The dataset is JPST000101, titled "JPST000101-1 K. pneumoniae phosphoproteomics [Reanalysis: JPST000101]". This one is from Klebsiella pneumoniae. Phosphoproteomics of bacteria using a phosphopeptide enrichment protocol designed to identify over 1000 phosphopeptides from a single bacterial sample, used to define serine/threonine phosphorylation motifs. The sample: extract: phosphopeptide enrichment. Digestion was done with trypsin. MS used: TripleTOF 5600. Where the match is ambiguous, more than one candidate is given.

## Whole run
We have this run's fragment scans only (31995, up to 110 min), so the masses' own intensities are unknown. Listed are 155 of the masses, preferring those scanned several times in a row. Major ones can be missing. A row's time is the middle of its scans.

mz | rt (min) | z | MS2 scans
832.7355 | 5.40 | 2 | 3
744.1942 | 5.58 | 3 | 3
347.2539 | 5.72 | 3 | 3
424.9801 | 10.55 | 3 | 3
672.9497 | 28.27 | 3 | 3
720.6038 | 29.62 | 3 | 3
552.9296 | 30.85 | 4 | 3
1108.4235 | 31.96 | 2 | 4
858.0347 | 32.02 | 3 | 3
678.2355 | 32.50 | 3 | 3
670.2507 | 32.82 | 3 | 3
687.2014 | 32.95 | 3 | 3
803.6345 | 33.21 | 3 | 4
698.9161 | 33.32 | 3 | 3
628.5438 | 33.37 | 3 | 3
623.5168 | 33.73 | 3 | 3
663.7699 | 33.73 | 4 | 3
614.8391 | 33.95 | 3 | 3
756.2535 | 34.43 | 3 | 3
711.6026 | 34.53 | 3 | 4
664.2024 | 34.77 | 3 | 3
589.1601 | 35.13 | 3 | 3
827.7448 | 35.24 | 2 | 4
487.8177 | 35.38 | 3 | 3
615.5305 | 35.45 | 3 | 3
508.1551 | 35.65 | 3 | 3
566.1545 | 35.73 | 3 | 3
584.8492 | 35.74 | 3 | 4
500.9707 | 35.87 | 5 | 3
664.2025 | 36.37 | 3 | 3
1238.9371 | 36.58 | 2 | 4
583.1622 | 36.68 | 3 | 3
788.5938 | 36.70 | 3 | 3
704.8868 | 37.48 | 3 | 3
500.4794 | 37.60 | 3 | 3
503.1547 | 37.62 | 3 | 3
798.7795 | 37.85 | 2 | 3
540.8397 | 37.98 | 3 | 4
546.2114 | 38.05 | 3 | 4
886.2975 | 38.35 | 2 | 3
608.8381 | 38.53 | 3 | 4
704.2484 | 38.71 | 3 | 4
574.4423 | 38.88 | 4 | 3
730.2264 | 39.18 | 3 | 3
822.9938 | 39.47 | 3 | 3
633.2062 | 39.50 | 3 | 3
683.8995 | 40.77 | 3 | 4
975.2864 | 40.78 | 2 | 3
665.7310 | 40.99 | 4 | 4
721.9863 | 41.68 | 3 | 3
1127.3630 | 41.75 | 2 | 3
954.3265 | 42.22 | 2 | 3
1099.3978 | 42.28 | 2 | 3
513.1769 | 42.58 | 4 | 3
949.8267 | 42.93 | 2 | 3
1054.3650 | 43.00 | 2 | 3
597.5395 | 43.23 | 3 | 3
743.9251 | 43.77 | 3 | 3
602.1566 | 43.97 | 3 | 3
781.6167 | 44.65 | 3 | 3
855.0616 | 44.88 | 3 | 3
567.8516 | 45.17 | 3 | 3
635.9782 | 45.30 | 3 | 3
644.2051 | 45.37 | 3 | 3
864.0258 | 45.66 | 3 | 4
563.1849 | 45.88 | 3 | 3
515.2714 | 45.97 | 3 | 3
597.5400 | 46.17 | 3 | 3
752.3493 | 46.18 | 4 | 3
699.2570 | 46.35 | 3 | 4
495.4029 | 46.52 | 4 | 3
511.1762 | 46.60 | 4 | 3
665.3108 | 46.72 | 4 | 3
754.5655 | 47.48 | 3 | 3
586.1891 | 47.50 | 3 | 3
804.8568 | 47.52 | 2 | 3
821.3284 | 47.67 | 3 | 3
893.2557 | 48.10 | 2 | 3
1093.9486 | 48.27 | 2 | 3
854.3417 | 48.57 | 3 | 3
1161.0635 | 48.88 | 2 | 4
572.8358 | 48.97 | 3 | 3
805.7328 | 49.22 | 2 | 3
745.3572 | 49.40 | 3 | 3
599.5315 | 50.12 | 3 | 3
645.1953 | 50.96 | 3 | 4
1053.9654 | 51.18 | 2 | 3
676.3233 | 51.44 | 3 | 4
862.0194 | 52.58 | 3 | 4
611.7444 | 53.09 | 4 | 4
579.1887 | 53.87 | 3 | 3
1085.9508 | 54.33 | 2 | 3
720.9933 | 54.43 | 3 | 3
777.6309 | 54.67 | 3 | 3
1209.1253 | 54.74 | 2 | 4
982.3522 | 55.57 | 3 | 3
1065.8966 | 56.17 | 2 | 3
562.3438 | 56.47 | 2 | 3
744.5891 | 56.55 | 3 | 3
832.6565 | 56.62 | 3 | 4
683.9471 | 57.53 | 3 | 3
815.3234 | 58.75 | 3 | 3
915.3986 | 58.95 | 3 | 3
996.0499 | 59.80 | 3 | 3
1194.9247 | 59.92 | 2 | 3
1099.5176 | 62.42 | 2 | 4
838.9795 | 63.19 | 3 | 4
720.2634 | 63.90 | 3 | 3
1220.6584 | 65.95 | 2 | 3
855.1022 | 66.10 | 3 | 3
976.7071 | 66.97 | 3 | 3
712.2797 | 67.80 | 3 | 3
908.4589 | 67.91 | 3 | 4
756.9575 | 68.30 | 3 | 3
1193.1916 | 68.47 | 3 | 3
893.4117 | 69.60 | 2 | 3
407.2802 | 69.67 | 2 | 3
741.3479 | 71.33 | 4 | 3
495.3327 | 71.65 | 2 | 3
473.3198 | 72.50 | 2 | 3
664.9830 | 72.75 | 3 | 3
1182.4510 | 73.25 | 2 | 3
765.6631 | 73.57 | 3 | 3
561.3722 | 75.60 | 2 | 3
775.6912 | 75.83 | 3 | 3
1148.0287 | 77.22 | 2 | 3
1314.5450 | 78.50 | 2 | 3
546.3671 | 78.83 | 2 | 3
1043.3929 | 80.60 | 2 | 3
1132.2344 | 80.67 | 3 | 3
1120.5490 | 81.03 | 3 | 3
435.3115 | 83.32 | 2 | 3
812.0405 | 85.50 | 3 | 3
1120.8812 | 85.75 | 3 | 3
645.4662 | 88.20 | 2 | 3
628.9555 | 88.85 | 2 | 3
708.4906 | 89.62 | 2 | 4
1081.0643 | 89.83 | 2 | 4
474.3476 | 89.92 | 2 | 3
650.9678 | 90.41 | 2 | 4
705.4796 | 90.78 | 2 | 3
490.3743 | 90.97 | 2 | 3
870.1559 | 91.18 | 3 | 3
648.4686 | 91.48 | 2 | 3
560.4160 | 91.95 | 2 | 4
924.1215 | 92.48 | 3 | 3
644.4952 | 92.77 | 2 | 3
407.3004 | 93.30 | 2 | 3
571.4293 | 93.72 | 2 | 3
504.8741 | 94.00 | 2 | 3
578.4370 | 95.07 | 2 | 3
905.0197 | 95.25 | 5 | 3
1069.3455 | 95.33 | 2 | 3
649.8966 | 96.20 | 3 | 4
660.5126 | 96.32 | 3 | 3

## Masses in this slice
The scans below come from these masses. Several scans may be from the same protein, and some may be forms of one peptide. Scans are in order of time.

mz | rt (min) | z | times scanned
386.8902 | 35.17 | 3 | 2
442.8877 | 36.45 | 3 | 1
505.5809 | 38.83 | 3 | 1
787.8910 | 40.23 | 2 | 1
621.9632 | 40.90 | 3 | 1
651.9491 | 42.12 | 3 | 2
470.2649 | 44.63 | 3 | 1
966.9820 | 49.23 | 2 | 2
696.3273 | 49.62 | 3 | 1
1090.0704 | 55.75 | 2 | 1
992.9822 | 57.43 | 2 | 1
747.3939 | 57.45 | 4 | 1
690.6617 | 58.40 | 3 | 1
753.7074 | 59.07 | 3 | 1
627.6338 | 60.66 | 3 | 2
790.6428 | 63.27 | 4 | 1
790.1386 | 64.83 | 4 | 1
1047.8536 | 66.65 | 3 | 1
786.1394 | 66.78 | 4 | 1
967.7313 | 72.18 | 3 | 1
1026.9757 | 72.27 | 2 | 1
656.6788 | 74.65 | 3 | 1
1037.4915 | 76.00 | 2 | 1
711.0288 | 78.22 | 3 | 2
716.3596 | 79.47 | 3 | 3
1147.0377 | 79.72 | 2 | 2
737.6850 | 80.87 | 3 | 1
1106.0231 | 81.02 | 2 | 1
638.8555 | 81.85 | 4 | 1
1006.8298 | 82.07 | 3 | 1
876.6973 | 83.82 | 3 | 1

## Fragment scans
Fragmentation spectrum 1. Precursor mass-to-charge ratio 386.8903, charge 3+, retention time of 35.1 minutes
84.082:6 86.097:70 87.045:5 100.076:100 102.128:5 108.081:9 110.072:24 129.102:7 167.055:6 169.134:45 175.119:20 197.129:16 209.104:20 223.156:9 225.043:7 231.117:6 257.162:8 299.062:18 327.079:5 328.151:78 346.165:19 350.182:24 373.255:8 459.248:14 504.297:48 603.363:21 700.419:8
Shortlist: {"HAHIPVMVVR": "confident"}
Explained peaks: 86.10 (immonium L/I), 110.07 (immonium H), 169.13 (int PV-CO), 175.12 (y1), 197.13 (int PV), 209.10 (b2), 231.12 (int VM), 257.16 (y2-NH3), 328.15 (b3-H2O), 346.17 (b3), 373.26 (y3), 459.25 (b4), 504.30 (y4), 603.36 (y5), 700.42 (y6)

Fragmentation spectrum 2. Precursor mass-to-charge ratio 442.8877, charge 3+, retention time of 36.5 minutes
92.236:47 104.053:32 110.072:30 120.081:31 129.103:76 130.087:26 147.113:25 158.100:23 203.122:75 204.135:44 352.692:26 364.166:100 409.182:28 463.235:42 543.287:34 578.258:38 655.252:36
Shortlist: {"VGHDLNLDVC[Carbamidomethyl]GK": "confident"}
Explained peaks: 110.07 (immonium H), 129.10 (a2), 130.09 (y1-NH3), 147.11 (y1), 204.14 (y2), 364.17 (y3), 409.18 (b4), 463.24 (y4), 578.26 (y5)

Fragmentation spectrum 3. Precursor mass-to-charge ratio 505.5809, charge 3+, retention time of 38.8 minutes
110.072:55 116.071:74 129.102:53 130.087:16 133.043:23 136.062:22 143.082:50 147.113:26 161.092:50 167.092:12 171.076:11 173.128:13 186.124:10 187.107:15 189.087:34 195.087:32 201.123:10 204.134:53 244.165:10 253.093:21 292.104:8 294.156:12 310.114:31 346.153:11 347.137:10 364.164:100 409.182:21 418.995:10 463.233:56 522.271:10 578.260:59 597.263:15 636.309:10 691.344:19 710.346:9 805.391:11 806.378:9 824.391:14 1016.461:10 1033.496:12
Against scan 2, this peptide measures about 188.08 Da heavier. Shared peaks include scan 2's y1, y2, y3, y4 and y5. Shifted by that mass: that scan's b4 to 597.26 (b6 here).
Shortlist: {"STVGHDLNLDVC[Carbamidomethyl]GK": "confident"}
Explained peaks: 110.07 (immonium H), 129.10 (y1-H2O), 130.09 (y1-NH3), 133.04 (immonium C(cam)), 147.11 (y1), 161.09 (a2), 167.09 (int GH-CO), 171.08 (b2-H2O), 173.13 (int TV-CO), 186.12 (y2-H2O), 187.11 (y2-NH3), 189.09 (b2), 195.09 (int GH), 201.12 (int TV), 204.13 (y2), 253.09 (int HD), 294.16 (int VGH), 310.11 (int GHD), 346.15 (y3-H2O), 347.14 (y3-NH3), 364.16 (y3), 409.18 (int VGHD), 463.23 (y4), 578.26 (y5), 597.26 (b6), 691.34 (y6), 710.35 (b7), 805.39 (y7), 806.38 (b8-H2O), 824.39 (b8), 1033.50 (y9)

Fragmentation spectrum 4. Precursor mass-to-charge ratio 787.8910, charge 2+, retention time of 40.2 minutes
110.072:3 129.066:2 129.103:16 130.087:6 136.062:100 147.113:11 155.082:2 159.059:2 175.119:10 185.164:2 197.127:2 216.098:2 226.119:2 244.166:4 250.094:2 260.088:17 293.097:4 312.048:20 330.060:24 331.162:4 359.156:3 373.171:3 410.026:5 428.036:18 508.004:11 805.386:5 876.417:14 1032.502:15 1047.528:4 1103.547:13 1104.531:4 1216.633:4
Shortlist: {"SGDVLAGVAAESSQQR": "probable"}
Explained peaks: 175.12 (y1), 260.09 (b3), 331.16 (a4), 359.16 (b4), 805.39 (y7), 876.42 (y8), 1032.50 (y10), 1103.55 (y11), 1216.63 (y12)

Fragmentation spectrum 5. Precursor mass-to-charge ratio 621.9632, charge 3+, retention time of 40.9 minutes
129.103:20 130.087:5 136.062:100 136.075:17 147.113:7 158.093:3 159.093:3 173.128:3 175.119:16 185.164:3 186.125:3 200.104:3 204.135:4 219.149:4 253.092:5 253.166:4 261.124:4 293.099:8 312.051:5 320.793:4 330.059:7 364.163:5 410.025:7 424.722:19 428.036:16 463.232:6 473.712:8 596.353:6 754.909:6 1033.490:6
Relative to scan 3, the neutral mass is about 349.15 Da heavier. The peaks in common include that scan's y1, y2, y3, y4 and y9.
Shortlist: {"IRS[Phospho]TVGHDLNLDVC[Carbamidomethyl]GK": "possible", "IRST[Phospho]VGHDLNLDVC[Carbamidomethyl]GK": "unlikely"}
The fragments leave the site open.
Explained peaks for the first candidate: 129.10 (y1-H2O), 130.09 (y1-NH3), 147.11 (y1), 186.13 (y2-H2O), 204.14 (y2), 253.17 (b2-NH3), 364.16 (y3), 424.72 (b8-H3PO4²⁺), 463.23 (y4), 473.71 (b8²⁺), 596.35 (b6-H3PO4), 1033.49 (y9)

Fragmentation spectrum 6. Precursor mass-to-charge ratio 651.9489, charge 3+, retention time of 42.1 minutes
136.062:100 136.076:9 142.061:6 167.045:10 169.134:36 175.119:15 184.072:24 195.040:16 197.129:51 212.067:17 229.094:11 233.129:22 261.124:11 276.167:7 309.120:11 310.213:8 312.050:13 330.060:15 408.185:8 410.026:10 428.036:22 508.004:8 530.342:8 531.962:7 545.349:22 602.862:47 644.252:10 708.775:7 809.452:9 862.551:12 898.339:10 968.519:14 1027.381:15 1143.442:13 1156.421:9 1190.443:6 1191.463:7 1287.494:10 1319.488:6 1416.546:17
Shortlist: {"NNPVIPYEEDC[Glutathione]VTR": "probable"}
Explained peaks: 136.08 (immonium Y), 175.12 (y1), 212.07 (b2-NH3), 229.09 (b2), 276.17 (y2), 309.12 (b3-NH3), 310.21 (int PVI), 408.19 (b4-NH3), 708.78 (y9²⁺), 898.34 (y5), 1027.38 (y6), 1156.42 (y7), 1319.49 (y8), 1416.55 (y9)

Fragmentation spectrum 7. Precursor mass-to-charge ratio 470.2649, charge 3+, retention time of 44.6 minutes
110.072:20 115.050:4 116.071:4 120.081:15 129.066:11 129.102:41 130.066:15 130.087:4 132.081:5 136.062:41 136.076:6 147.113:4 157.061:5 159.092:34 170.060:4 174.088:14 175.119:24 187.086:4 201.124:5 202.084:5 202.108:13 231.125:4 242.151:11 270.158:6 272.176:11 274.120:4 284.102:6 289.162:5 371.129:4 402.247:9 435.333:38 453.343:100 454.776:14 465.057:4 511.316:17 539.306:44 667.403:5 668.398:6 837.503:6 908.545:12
Shortlist: {"NSWLAGLKHLNR": "confident"}
Explained peaks: 110.07 (immonium H), 159.09 (immonium W), 174.09 (a2), 175.12 (y1), 202.08 (b2), 242.15 (int LAG), 270.16 (y4²⁺), 289.16 (y2), 402.25 (y3), 454.78 (y8²⁺), 511.32 (y9²⁺), 539.31 (y4), 667.40 (y5), 837.50 (y7), 908.55 (y8)

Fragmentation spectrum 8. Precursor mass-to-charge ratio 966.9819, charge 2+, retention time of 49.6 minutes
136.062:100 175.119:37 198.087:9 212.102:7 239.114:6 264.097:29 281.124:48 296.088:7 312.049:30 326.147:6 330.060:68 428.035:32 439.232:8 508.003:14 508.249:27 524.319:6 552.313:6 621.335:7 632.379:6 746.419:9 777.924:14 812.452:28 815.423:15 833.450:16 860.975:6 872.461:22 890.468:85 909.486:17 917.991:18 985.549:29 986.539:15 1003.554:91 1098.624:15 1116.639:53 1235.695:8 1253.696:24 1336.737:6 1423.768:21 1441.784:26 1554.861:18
Shortlist: {"NPS[Phospho]ISTHLLGSNASSVIR": "confident"}
Explained peaks: 175.12 (y1), 212.10 (b2), 239.11 (int TH), 281.12 (b3-H3PO4), 326.15 (int STH), 439.23 (int ISTH), 632.38 (y6), 746.42 (y7), 777.92 (y15²⁺), 812.45 (y16-H3PO4²⁺), 833.45 (y8), 860.98 (y17-H3PO4²⁺), 872.46 (y9-H2O), 890.47 (y9), 917.99 (p-H3PO4²⁺), 985.55 (y10-H2O), 986.54 (y10-NH3), 1003.55 (y10), 1098.62 (y11-H2O), 1116.64 (y11), 1235.70 (y12-H2O), 1253.70 (y12), 1336.74 (y13-H2O), 1423.77 (y14-H2O), 1441.78 (y14), 1554.86 (y15)

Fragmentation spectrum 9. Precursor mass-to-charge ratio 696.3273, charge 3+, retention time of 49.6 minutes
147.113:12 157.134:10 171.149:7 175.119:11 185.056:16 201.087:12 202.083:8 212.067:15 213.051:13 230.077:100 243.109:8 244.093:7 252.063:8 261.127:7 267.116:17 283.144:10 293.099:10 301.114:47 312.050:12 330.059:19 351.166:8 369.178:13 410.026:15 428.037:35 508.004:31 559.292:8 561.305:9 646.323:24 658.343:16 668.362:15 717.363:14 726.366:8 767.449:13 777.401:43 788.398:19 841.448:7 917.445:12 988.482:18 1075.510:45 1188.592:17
Shortlist: {"QISQM[Oxidation]EDEAEAAVFSSTVK with an M+1 precursor": "possible"}
Explained peaks: 147.11 (y1), 668.36 (y6)

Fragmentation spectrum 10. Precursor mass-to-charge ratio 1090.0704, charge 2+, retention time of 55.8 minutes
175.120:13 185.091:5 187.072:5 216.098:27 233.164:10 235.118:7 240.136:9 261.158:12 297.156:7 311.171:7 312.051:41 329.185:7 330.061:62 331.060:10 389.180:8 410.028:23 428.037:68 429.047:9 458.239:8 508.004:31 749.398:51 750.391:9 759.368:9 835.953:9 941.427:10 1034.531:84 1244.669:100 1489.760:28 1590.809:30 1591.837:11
Shortlist: {"LFSQLTGSTPLPSTPSYNIR": "probable"}
Explained peaks: 175.12 (y1), 185.09 (int PS), 216.10 (int SQ), 233.16 (a2), 261.16 (b2), 311.17 (int SQL-H2O), 329.19 (int SQL), 458.24 (b4-H2O), 749.40 (y6), 1034.53 (y9), 1244.67 (y11), 1489.76 (y14), 1590.81 (y15)

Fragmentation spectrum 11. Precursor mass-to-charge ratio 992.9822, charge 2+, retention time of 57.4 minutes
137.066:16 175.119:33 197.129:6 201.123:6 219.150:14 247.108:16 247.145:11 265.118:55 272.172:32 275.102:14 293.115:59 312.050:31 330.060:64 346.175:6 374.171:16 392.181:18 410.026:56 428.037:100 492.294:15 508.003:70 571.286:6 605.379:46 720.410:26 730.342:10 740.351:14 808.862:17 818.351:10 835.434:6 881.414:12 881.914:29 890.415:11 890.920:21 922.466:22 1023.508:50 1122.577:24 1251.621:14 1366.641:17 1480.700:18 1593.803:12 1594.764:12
Shortlist: {"EYVLNDEVTSDDIAFVR": "confident"}
Explained peaks: 175.12 (y1), 201.12 (int VT), 219.15 (int FV-CO), 247.15 (int FV), 265.12 (a2), 275.10 (b2-H2O), 293.12 (b2), 374.17 (b3-H2O), 392.18 (b3), 492.29 (y4), 605.38 (y5), 720.41 (y6), 835.43 (y7), 922.47 (y8), 1023.51 (y9), 1122.58 (y10), 1251.62 (y11), 1366.64 (y12), 1480.70 (y13), 1593.80 (y14)

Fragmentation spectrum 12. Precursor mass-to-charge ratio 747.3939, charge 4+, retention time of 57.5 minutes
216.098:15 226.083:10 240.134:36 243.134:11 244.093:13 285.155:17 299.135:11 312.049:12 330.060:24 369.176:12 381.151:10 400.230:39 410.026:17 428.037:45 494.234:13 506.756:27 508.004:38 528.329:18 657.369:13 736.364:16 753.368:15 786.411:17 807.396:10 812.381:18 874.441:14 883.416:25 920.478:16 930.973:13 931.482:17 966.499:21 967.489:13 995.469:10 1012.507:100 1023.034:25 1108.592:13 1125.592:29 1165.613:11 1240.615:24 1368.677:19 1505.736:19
Shortlist: {"VTGASLENGLLAIELHQDIPEEEKPQR": "confident"}
Explained peaks: 216.10 (int GAS), 226.08 (int EN-H2O), 240.13 (b3-H2O), 243.13 (int LE), 244.09 (int EN), 285.16 (int NGL), 381.15 (int HQD), 400.23 (y3), 494.23 (int LHQD), 506.76 (y8²⁺), 528.33 (y4), 657.37 (y5), 753.37 (y12²⁺), 786.41 (y6), 812.38 (b9-NH3), 874.44 (y14²⁺), 930.97 (y15²⁺), 931.48 (b18²⁺), 966.50 (y16²⁺), 995.47 (y8-NH3), 1012.51 (y8), 1023.03 (y17²⁺), 1108.59 (b12-H2O), 1125.59 (y9), 1165.61 (b22²⁺), 1240.62 (y10), 1368.68 (y11), 1505.74 (y12)

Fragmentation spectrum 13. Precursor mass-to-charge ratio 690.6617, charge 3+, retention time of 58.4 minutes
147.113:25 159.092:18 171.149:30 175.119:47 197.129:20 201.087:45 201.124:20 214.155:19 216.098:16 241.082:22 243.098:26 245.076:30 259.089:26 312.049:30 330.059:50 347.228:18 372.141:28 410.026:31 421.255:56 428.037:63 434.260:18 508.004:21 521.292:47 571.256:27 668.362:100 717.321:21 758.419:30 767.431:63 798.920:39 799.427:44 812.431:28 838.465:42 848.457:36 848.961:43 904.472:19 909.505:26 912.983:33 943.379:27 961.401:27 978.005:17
Shortlist: {"QISQMEDEAEAAVFSSTVK": "confident"}
Explained peaks: 147.11 (y1), 214.16 (a2), 347.23 (y3), 434.26 (y4), 521.29 (y5), 571.26 (b5-NH3), 668.36 (y6), 717.32 (b6), 767.43 (y7), 838.47 (y8), 909.51 (y9), 943.38 (b8-H2O), 961.40 (b8)

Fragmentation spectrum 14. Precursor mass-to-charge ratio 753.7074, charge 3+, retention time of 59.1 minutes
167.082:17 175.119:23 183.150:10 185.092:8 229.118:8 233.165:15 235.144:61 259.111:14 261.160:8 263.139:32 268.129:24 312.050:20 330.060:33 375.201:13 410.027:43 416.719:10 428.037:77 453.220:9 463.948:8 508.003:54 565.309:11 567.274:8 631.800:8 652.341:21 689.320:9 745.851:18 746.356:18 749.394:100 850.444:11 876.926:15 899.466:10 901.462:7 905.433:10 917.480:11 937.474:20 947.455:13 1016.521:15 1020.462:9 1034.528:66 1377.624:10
Shortlist: {"LFSQLTGST[Phospho]PLPSTPSYNIR": "possible", "LFS[Phospho]QLTGSTPLPSTPSYNIR": "unlikely", "LFSQLTGS[Phospho]TPLPSTPSYNIR": "unlikely", "LFSQLT[Phospho]GSTPLPSTPSYNIR": "unlikely"}
The fragments leave the site open.
Explained peaks for the first candidate: 175.12 (y1), 233.17 (a2), 261.16 (b2), 375.20 (y6²⁺), 416.72 (y7-H2O²⁺), 565.31 (y4), 652.34 (y5), 749.39 (y6), 850.44 (y7), 917.48 (b9-H3PO4), 937.47 (y8), 947.46 (y17-H2O²⁺), 1016.52 (y9-H2O), 1034.53 (y9)

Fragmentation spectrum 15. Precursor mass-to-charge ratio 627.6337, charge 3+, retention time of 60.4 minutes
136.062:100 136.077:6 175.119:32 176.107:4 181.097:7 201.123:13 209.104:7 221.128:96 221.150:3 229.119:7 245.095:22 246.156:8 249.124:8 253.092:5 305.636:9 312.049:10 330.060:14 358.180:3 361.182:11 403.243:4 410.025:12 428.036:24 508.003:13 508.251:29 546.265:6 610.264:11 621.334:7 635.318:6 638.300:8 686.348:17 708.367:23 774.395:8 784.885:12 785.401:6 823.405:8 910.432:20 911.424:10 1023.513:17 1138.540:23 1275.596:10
Shortlist: {"TFPM[Oxidation]LHDLSDSLFADR": "confident"}
Explained peaks: 175.12 (y1), 181.10 (y3²⁺), 201.12 (int LS), 221.13 (a2), 229.12 (int DL), 245.10 (int PM[Oxidation]), 249.12 (b2), 253.09 (int HD), 358.18 (int PM[Oxidation]L), 361.18 (y3), 508.25 (y4), 610.26 (int PM[Oxidation]LHD), 621.33 (y5), 638.30 (y11²⁺), 708.37 (y6), 823.41 (y7), 910.43 (y8), 1023.51 (y9), 1138.54 (y10), 1275.60 (y11)

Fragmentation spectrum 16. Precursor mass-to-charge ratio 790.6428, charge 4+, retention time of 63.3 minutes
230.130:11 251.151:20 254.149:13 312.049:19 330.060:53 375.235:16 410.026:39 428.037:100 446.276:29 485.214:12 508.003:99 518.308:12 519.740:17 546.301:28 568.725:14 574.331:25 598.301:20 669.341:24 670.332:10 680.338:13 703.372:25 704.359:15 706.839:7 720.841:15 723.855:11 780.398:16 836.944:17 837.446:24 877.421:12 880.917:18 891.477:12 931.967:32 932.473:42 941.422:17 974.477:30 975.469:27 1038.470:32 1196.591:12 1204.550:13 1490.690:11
Shortlist: {"HAEFLAQQDGVIHLLHVLPGSASFTM[Oxidation]S[Phospho]R with an M+2 precursor": "possible", "HAEFLAQQDGVIHLLHVLPGSAS[Phospho]FTM[Oxidation]SR with an M+2 precursor": "unlikely", "HAEFLAQQDGVIHLLHVLPGSASFT[Phospho]M[Oxidation]SR with an M+2 precursor": "unlikely", "HAEFLAQQDGVIHLLHVLPGS[Phospho]ASFTM[Oxidation]SR with an M+2 precursor": "unlikely"}
The fragments leave the site open.
Explained peaks for the first candidate: 485.21 (b4), 519.74 (y10-H3PO4²⁺), 568.73 (y10²⁺), 598.30 (b5), 669.34 (b6), 723.86 (b13²⁺), 780.40 (b14²⁺), 836.94 (b15²⁺), 837.45 (b15²⁺+i), 941.42 (y9-H3PO4), 1038.47 (y10-H3PO4), 1196.59 (b11)

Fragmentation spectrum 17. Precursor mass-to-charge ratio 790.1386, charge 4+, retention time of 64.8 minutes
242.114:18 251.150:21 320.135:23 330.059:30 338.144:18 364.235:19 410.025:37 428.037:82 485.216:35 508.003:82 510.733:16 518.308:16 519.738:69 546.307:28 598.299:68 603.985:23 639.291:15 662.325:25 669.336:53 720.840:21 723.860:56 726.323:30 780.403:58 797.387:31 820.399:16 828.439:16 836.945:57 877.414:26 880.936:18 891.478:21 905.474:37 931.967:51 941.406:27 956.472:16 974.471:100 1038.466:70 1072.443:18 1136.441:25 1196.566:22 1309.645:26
Shortlist: {"HAEFLAQQDGVIHLLHVLPGSASFTM[Oxidation]S[Phospho]R": "possible", "HAEFLAQQDGVIHLLHVLPGSASFT[Phospho]M[Oxidation]SR": "possible", "HAEFLAQQDGVIHLLHVLPGSAS[Phospho]FTM[Oxidation]SR": "unlikely"}
The fragments leave the site open.
Explained peaks for the first candidate: 242.11 (int PGS), 251.15 (int IH), 320.14 (b3-H2O), 338.14 (b3), 364.24 (int IHL), 485.22 (b4), 519.74 (y10-H3PO4²⁺), 598.30 (b5), 603.99 (b16³⁺), 639.29 (y5-H3PO4), 669.34 (b6), 723.86 (b13²⁺), 726.32 (y6-H3PO4), 780.40 (b14²⁺), 797.39 (b7), 836.95 (b15²⁺), 905.47 (b16²⁺), 941.41 (y9-H3PO4), 1038.47 (y10-H3PO4), 1072.44 (y10-CH4SO), 1136.44 (y10), 1196.57 (b11), 1309.65 (b12)

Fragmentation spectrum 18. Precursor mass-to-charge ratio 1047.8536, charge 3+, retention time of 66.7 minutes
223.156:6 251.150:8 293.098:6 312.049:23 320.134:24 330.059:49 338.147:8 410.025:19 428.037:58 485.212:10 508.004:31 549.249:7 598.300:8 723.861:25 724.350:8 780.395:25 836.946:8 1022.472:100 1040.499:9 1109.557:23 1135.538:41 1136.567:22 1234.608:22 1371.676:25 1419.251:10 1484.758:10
Shortlist: {"HAEFLAQQDGVIHLLHVLPGSAS[Phospho]FTMSR": "unlikely", "HAEFLAQQDGVIHLLHVLPGSASFTMS[Phospho]R": "unlikely", "HAEFLAQQDGVIHLLHVLPGS[Phospho]ASFTMSR": "unlikely", "HAEFLAQQDGVIHLLHVLPGSASFT[Phospho]MSR": "unlikely"}
The fragments leave the site open.
Explained peaks for the first candidate: 223.16 (int IH-CO), 251.15 (int IH), 320.13 (b3-H2O), 338.15 (b3), 485.21 (b4), 549.25 (b10²⁺), 598.30 (b5), 723.86 (b13²⁺), 780.40 (b14²⁺), 836.95 (b15²⁺), 1022.47 (b9-H2O), 1040.50 (b9), 1135.54 (y11-H3PO4), 1234.61 (y12-H3PO4), 1371.68 (y13-H3PO4), 1484.76 (y14-H3PO4)

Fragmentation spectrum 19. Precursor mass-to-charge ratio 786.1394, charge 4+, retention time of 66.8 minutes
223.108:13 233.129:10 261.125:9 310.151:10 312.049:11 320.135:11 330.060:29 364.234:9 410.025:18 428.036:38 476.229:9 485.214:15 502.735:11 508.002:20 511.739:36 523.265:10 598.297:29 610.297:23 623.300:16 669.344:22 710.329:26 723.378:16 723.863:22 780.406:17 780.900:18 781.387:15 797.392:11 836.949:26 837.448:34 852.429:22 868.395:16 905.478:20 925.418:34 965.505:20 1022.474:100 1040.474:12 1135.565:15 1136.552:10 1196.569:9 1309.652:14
Shortlist: {"HAEFLAQQDGVIHLLHVLPGSASFTMS[Phospho]R": "possible", "HAEFLAQQDGVIHLLHVLPGSASFT[Phospho]MSR": "possible"}
The fragments leave the site open.
Explained peaks for the first candidate: 310.15 (a3), 320.14 (b3-H2O), 364.23 (int IHL), 476.23 (y4-H3PO4), 485.21 (b4), 511.74 (b9-H2O²⁺), 598.30 (b5), 623.30 (y5-H3PO4), 669.34 (b6), 710.33 (y6-H3PO4), 723.86 (b13²⁺), 780.41 (b14²⁺), 797.39 (b7), 836.95 (b15²⁺), 837.45 (b15²⁺+i), 868.40 (y8-H3PO4), 905.48 (b16²⁺), 925.42 (y9-H3PO4), 1022.47 (b9-H2O), 1040.47 (b9), 1135.57 (y11-H3PO4), 1196.57 (b11), 1309.65 (b12)

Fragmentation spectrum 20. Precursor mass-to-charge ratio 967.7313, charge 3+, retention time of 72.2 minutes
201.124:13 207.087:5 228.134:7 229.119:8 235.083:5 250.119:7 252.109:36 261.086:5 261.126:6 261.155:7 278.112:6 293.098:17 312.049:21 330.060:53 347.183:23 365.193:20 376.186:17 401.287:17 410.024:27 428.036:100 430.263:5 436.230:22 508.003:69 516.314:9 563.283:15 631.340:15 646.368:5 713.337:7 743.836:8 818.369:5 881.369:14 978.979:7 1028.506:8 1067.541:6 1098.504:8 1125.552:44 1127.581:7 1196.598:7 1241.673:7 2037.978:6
Shortlist: no peptide assigned

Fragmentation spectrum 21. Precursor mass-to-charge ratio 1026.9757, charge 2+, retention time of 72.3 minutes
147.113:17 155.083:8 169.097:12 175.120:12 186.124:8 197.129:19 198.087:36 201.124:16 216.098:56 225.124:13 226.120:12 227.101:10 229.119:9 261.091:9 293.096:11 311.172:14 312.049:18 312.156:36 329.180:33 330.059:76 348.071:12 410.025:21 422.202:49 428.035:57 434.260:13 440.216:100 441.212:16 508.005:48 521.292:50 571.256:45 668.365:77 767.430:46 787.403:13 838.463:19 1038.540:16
Relative to scan 13, the neutral mass is about 17.03 Da lighter. The peaks in common include that scan's y1, y4, y5, y6, y7 and y8.
Shortlist: {"[Gln->pyro-Glu]-QISQMEDEAEAAVFSSTVK": "confident"}
Explained peaks: 147.11 (y1), 197.13 (a2), 198.09 (int SQ-H2O), 201.12 (int IS), 216.10 (int SQ), 225.12 (b2), 261.09 (int ME), 311.17 (int ISQ-H2O), 312.16 (b3), 329.18 (int ISQ), 422.20 (b4-H2O), 434.26 (y4), 440.22 (b4), 521.29 (y5), 571.26 (b5), 668.37 (y6), 767.43 (y7), 838.46 (y8), 1038.54 (y10)

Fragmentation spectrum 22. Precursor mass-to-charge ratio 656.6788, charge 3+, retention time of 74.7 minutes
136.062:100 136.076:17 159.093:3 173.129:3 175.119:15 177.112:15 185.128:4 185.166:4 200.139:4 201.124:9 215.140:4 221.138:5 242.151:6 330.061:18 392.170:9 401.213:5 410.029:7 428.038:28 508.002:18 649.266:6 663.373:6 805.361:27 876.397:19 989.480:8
Shortlist: {"LPVDGVVEAVIAGVQEGC[Carbamidomethyl]R": "probable"}
Explained peaks: 175.12 (y1), 242.15 (int IAG), 392.17 (y3), 649.27 (y5), 805.36 (y7), 876.40 (y8), 989.48 (y9)

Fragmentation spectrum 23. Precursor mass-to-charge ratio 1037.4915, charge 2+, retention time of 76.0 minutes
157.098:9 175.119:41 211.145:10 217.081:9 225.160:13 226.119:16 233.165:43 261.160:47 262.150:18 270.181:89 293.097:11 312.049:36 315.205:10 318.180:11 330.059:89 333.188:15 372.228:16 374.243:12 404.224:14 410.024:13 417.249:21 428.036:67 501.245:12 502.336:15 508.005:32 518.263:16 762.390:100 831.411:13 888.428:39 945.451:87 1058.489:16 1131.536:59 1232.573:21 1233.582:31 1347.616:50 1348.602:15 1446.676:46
Shortlist: {"GVLFLVDTWGGS[Phospho]PFNAASR": "confident"}
Explained peaks: 157.10 (b2), 175.12 (y1), 217.08 (int DT), 233.17 (int LF-CO), 261.16 (int LF), 262.15 (y2), 270.18 (b3), 333.19 (y3), 374.24 (int LFL), 404.22 (y4), 417.25 (b4), 501.25 (y5-NH3), 518.26 (y5), 762.39 (y7), 831.41 (y8-H3PO4), 888.43 (y9-H3PO4), 945.45 (y10-H3PO4), 1131.54 (y11-H3PO4), 1232.57 (y12-H3PO4), 1233.58 (y12-H3PO4+i), 1347.62 (y13-H3PO4), 1446.68 (y14-H3PO4)

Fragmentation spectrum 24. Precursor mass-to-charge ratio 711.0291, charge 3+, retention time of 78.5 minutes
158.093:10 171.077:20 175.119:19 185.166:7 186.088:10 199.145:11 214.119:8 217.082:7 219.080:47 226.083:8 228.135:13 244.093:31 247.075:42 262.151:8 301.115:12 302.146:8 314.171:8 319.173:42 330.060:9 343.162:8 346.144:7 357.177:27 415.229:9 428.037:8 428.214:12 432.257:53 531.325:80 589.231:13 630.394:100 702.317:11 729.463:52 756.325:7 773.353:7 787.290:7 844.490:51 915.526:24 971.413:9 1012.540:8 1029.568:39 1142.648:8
Shortlist: {"DMVNELASEINADVVVIGSR": "confident"}
Explained peaks: 158.09 (y1-NH3), 175.12 (y1), 186.09 (int NA), 199.15 (int VV), 214.12 (int VN), 217.08 (int SE), 219.08 (a2), 226.08 (int NE-H2O), 228.14 (int IN), 244.09 (int NE), 247.08 (b2), 262.15 (y2), 301.12 (int NAD), 302.15 (y3-NH3), 314.17 (int ELA), 319.17 (y3), 343.16 (int VNE), 346.14 (b3), 357.18 (int NEL), 415.23 (y4-NH3), 428.21 (int NELA), 432.26 (y4), 531.33 (y5), 589.23 (b5), 630.39 (y6), 702.32 (b6), 729.46 (y7), 756.33 (b7-NH3), 773.35 (b7), 844.49 (y8), 915.53 (y9), 971.41 (b9-H2O), 1012.54 (y10-NH3), 1029.57 (y10), 1142.65 (y11)

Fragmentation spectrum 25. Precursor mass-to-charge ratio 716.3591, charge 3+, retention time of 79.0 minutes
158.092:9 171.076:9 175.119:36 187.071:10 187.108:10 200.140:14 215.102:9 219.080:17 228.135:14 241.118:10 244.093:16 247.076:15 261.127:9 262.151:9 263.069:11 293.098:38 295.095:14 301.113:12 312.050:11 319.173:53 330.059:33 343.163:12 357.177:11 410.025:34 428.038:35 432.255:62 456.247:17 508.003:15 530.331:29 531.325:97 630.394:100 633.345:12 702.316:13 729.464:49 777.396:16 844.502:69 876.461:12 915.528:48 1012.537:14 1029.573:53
Compared with scan 24, this peptide measures about 15.99 Da heavier. Shared peaks include that scan's y3, y4, y5, y6, y7, y8, y9 and y10. Moved by the same mass: scan 24's b2 to 263.07.
Shortlist: {"DM[Oxidation]VNELASEINADVVVIGSR": "confident"}
Explained peaks: 158.09 (y1-NH3), 175.12 (y1), 187.07 (int AD), 187.11 (int DV-CO), 200.14 (int IN-CO), 215.10 (int DV), 228.14 (int IN), 244.09 (int NE), 262.15 (y2), 263.07 (b2), 301.11 (int NAD), 319.17 (y3), 343.16 (int VNE), 357.18 (int NEL), 432.26 (y4), 456.25 (int VNEL), 531.33 (y5), 630.39 (y6), 729.46 (y7), 844.50 (y8), 915.53 (y9), 1012.54 (y10-NH3), 1029.57 (y10)

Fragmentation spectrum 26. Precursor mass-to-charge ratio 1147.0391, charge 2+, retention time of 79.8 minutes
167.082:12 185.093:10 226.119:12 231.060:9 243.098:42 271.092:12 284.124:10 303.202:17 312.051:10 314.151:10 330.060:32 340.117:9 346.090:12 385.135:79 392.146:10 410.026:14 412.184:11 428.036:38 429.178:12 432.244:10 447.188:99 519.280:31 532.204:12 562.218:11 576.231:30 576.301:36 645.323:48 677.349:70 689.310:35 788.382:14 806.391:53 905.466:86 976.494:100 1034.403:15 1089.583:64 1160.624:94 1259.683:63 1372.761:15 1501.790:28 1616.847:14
Shortlist: {"DDDPSFDELVALAVETGSEGVK": "confident"}
Explained peaks: 167.08 (int PS-H2O), 185.09 (int PS), 231.06 (b2), 303.20 (y3), 346.09 (b3), 392.15 (int FDE), 432.24 (y4), 447.19 (int DPSF), 519.28 (y5), 576.23 (int PSFDE), 576.30 (y6), 677.35 (y7), 788.38 (y8-H2O), 806.39 (y8), 905.47 (y9), 976.49 (y10), 1034.40 (b9), 1089.58 (y11), 1160.62 (y12), 1259.68 (y13), 1372.76 (y14), 1501.79 (y15), 1616.85 (y16)

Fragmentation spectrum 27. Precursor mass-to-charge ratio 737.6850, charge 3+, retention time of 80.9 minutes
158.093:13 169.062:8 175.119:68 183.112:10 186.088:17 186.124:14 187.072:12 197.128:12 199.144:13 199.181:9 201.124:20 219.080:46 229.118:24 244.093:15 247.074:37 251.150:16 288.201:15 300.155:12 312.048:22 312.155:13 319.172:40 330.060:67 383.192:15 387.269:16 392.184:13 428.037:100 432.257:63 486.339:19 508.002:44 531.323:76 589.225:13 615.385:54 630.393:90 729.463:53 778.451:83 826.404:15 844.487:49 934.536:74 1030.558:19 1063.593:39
Relative to scan 24, this peptide measures about 79.97 Da heavier. Recurring here: scan 24's b5, y1, y3, y4, y5, y6, y7 and y8.
Shortlist: {"DMVNELAS[Phospho]EINADVVVIGSR": "probable"}
Explained peaks: 158.09 (y1-NH3), 175.12 (y1), 186.09 (int NA), 187.07 (int AD), 199.14 (int VV), 219.08 (a2), 244.09 (int NE), 247.07 (b2), 319.17 (y3), 432.26 (y4), 531.32 (y5), 589.23 (b5), 630.39 (y6), 729.46 (y7), 844.49 (y8)

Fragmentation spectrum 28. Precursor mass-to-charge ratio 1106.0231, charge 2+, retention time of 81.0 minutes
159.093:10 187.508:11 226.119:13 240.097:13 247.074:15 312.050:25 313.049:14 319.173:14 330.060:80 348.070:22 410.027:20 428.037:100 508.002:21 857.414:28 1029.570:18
Compared with scan 24, the neutral mass is about 79.97 Da heavier. Shared peaks include that scan's b2, y3 and y10.
Shortlist: {"DMVNELAS[Phospho]EINADVVVIGSR": "possible"}
Explained peaks: 247.07 (b2), 319.17 (y3), 1029.57 (y10)

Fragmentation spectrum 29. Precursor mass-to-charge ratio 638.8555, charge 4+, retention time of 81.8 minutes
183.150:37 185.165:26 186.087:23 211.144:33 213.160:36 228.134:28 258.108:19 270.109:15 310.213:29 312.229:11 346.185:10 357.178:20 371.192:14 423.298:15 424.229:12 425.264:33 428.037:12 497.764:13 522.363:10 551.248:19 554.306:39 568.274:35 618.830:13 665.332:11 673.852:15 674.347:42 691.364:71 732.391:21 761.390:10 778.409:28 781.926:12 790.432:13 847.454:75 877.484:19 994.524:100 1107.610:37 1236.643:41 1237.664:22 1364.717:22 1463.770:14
Shortlist: {"NADGPLPIVIVVQEIFGVHEHIR": "confident"}
Explained peaks: 183.15 (int PL-CO), 185.17 (int IV-CO), 186.09 (b2), 211.14 (int PL), 213.16 (int IV), 228.13 (int VQ), 258.11 (int QE), 270.11 (int DGP), 310.21 (int PIV), 312.23 (int VIV), 346.19 (y5²⁺), 357.18 (int VQE), 371.19 (int QEI), 423.30 (int LPIV), 424.23 (y7²⁺), 425.26 (y3), 497.76 (y8²⁺), 522.36 (int PIVIV), 551.25 (b6-NH3), 554.31 (y4), 568.27 (b6), 618.83 (y10²⁺), 665.33 (b7), 673.85 (y11-H2O²⁺), 691.36 (y5), 732.39 (y12²⁺), 761.39 (b8-NH3), 778.41 (b8), 781.93 (y13²⁺), 790.43 (y6), 847.45 (y7), 877.48 (b9), 994.52 (y8), 1107.61 (y9), 1236.64 (y10), 1364.72 (y11), 1463.77 (y12)

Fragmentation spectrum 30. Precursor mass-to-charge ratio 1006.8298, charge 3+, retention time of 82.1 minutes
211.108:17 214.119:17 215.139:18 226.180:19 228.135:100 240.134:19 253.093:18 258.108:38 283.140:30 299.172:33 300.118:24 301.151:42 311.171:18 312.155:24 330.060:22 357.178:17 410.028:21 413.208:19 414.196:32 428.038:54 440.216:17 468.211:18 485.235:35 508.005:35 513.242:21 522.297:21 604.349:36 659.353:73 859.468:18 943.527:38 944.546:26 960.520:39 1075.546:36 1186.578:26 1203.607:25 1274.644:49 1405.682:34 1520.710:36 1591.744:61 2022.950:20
Shortlist: {"NIADAVNSVLTDTIADMAQDTSIHDFIK": "confident"}
Explained peaks: 211.11 (b2-NH3), 214.12 (int VN), 215.14 (int LT), 228.14 (b2), 253.09 (int HD), 258.11 (int ADA), 283.14 (int VNS-H2O), 299.17 (b3), 301.15 (int VNS), 357.18 (int ADAV), 414.20 (b4), 468.21 (b5-NH3), 485.24 (b5), 522.30 (y4), 659.35 (y5), 859.47 (y7), 960.52 (y8), 1075.55 (y9), 1186.58 (y10-NH3), 1203.61 (y10), 1274.64 (y11), 1405.68 (y12), 1520.71 (y13), 1591.74 (y14)

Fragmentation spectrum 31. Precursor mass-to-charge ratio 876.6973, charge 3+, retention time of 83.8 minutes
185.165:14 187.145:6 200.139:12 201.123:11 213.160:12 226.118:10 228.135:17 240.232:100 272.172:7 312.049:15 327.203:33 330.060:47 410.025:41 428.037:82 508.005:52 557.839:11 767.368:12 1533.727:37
Shortlist: unknown

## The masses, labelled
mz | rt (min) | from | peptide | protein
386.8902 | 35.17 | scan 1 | HAHIPVMVVR | uspG
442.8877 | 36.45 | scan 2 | VGHDLNLDVC[Carbamidomethyl]GK | rpmE
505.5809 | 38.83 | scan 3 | STVGHDLNLDVC[Carbamidomethyl]GK | rpmE
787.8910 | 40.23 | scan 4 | SGDVLAGVAAESSQQR | Ethanolamine ammonia-lyase large subunit (A0A378FZR4)
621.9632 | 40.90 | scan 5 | IRS[Phospho]TVGHDLNLDVC[Carbamidomethyl]GK (site uncertain) | rpmE
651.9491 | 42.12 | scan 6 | NNPVIPYEEDC[Glutathione]VTR | Ethanolamine ammonia-lyase large subunit (A0A378FZR4)
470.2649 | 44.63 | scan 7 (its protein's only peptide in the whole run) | NSWLAGLKHLNR | Aminodeoxychorismate lyase (A0A422Z4H2) (rests on one peptide)
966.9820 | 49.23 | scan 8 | NPS[Phospho]ISTHLLGSNASSVIR | uspG
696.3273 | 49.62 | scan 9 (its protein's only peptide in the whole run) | QISQM[Oxidation]EDEAEAAVFSSTVK with an M+1 precursor (only a guess) | DUF2594 family protein (A0A331XU59), if the peptide is right (rests on one peptide)
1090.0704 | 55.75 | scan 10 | LFSQLTGSTPLPSTPSYNIR | Hsp20 family protein (A0A9Q7DCB0)
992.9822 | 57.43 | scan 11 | EYVLNDEVTSDDIAFVR | Ethanolamine ammonia-lyase large subunit (A0A378FZR4)
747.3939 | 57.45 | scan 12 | VTGASLENGLLAIELHQDIPEEEKPQR | Hsp20 family protein (A0A9Q7DCB0)
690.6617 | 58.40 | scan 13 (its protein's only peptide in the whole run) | QISQMEDEAEAAVFSSTVK | DUF2594 family protein (A0A331XU59) (rests on one peptide)
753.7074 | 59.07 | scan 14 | LFSQLTGST[Phospho]PLPSTPSYNIR (site uncertain) | Hsp20 family protein (A0A9Q7DCB0)
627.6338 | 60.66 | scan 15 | TFPM[Oxidation]LHDLSDSLFADR | Hsp20 family protein (A0A9Q7DCB0)
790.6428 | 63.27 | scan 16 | HAEFLAQQDGVIHLLHVLPGSASFTM[Oxidation]S[Phospho]R with an M+2 precursor (site uncertain) | uspG
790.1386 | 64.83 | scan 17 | HAEFLAQQDGVIHLLHVLPGSASFTM[Oxidation]S[Phospho]R (site uncertain) | uspG
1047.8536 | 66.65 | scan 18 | HAEFLAQQDGVIHLLHVLPGSAS[Phospho]FTMSR (site uncertain) | uspG
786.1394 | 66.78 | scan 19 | HAEFLAQQDGVIHLLHVLPGSASFTMS[Phospho]R (site uncertain) | uspG
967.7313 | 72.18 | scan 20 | unknown | -
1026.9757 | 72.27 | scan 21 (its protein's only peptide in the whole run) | [Gln->pyro-Glu]-QISQMEDEAEAAVFSSTVK | DUF2594 family protein (A0A331XU59) (rests on one peptide)
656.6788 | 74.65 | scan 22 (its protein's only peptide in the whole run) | LPVDGVVEAVIAGVQEGC[Carbamidomethyl]R | add (rests on one peptide)
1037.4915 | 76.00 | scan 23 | GVLFLVDTWGGS[Phospho]PFNAASR | PTS system mannose-specific EIIAB component (A0ABD7NJW3)
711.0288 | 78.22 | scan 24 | DMVNELASEINADVVVIGSR | uspG
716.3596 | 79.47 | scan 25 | DM[Oxidation]VNELASEINADVVVIGSR | uspG
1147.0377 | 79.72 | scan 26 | DDDPSFDELVALAVETGSEGVK | PTS system mannose-specific EIIAB component (A0ABD7NJW3)
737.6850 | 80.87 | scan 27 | DMVNELAS[Phospho]EINADVVVIGSR | uspG
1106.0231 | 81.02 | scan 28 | DMVNELAS[Phospho]EINADVVVIGSR (uncertain) | uspG, if the peptide is right
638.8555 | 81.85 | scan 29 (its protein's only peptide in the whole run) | NADGPLPIVIVVQEIFGVHEHIR | ysgA (rests on one peptide)
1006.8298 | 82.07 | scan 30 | NIADAVNSVLTDTIADMAQDTSIHDFIK | Lipoprotein (A0A919LTC9)
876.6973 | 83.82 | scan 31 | unknown | -

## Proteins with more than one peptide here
- Scans 1, 8, 16, 17, 18, 19, 24, 25 and 27: 4 peptides of Universal stress protein G (uspG, A0A0V9IU63). These scans cover residues 23-50 and 95-142 of its 142 residues. Scan 28 may belong here too.
- Scans 2, 3 and 5: 3 peptides of Large ribosomal subunit protein bL31 (rpmE, A6TGC6). These scans cover residues 24-39 of its 70 residues.
- Scans 4, 6 and 11: 3 peptides of Ethanolamine ammonia-lyase large subunit (eutB_3, A0A378FZR4). These scans cover residues 29-44, 61-74 and 98-114 of its 453 residues.
- Scans 10, 12, 14 and 15: 3 peptides of Hsp20 family protein (FME62_10195, A0A9Q7DCB0). These scans cover residues 6-21, 28-47 and 117-143 of its 156 residues.
- Scans 23 and 26: 2 peptides of PTS system mannose-specific EIIAB component (manX_1, A0ABD7NJW3). These scans cover residues 61-79 and 106-127 of its 323 residues.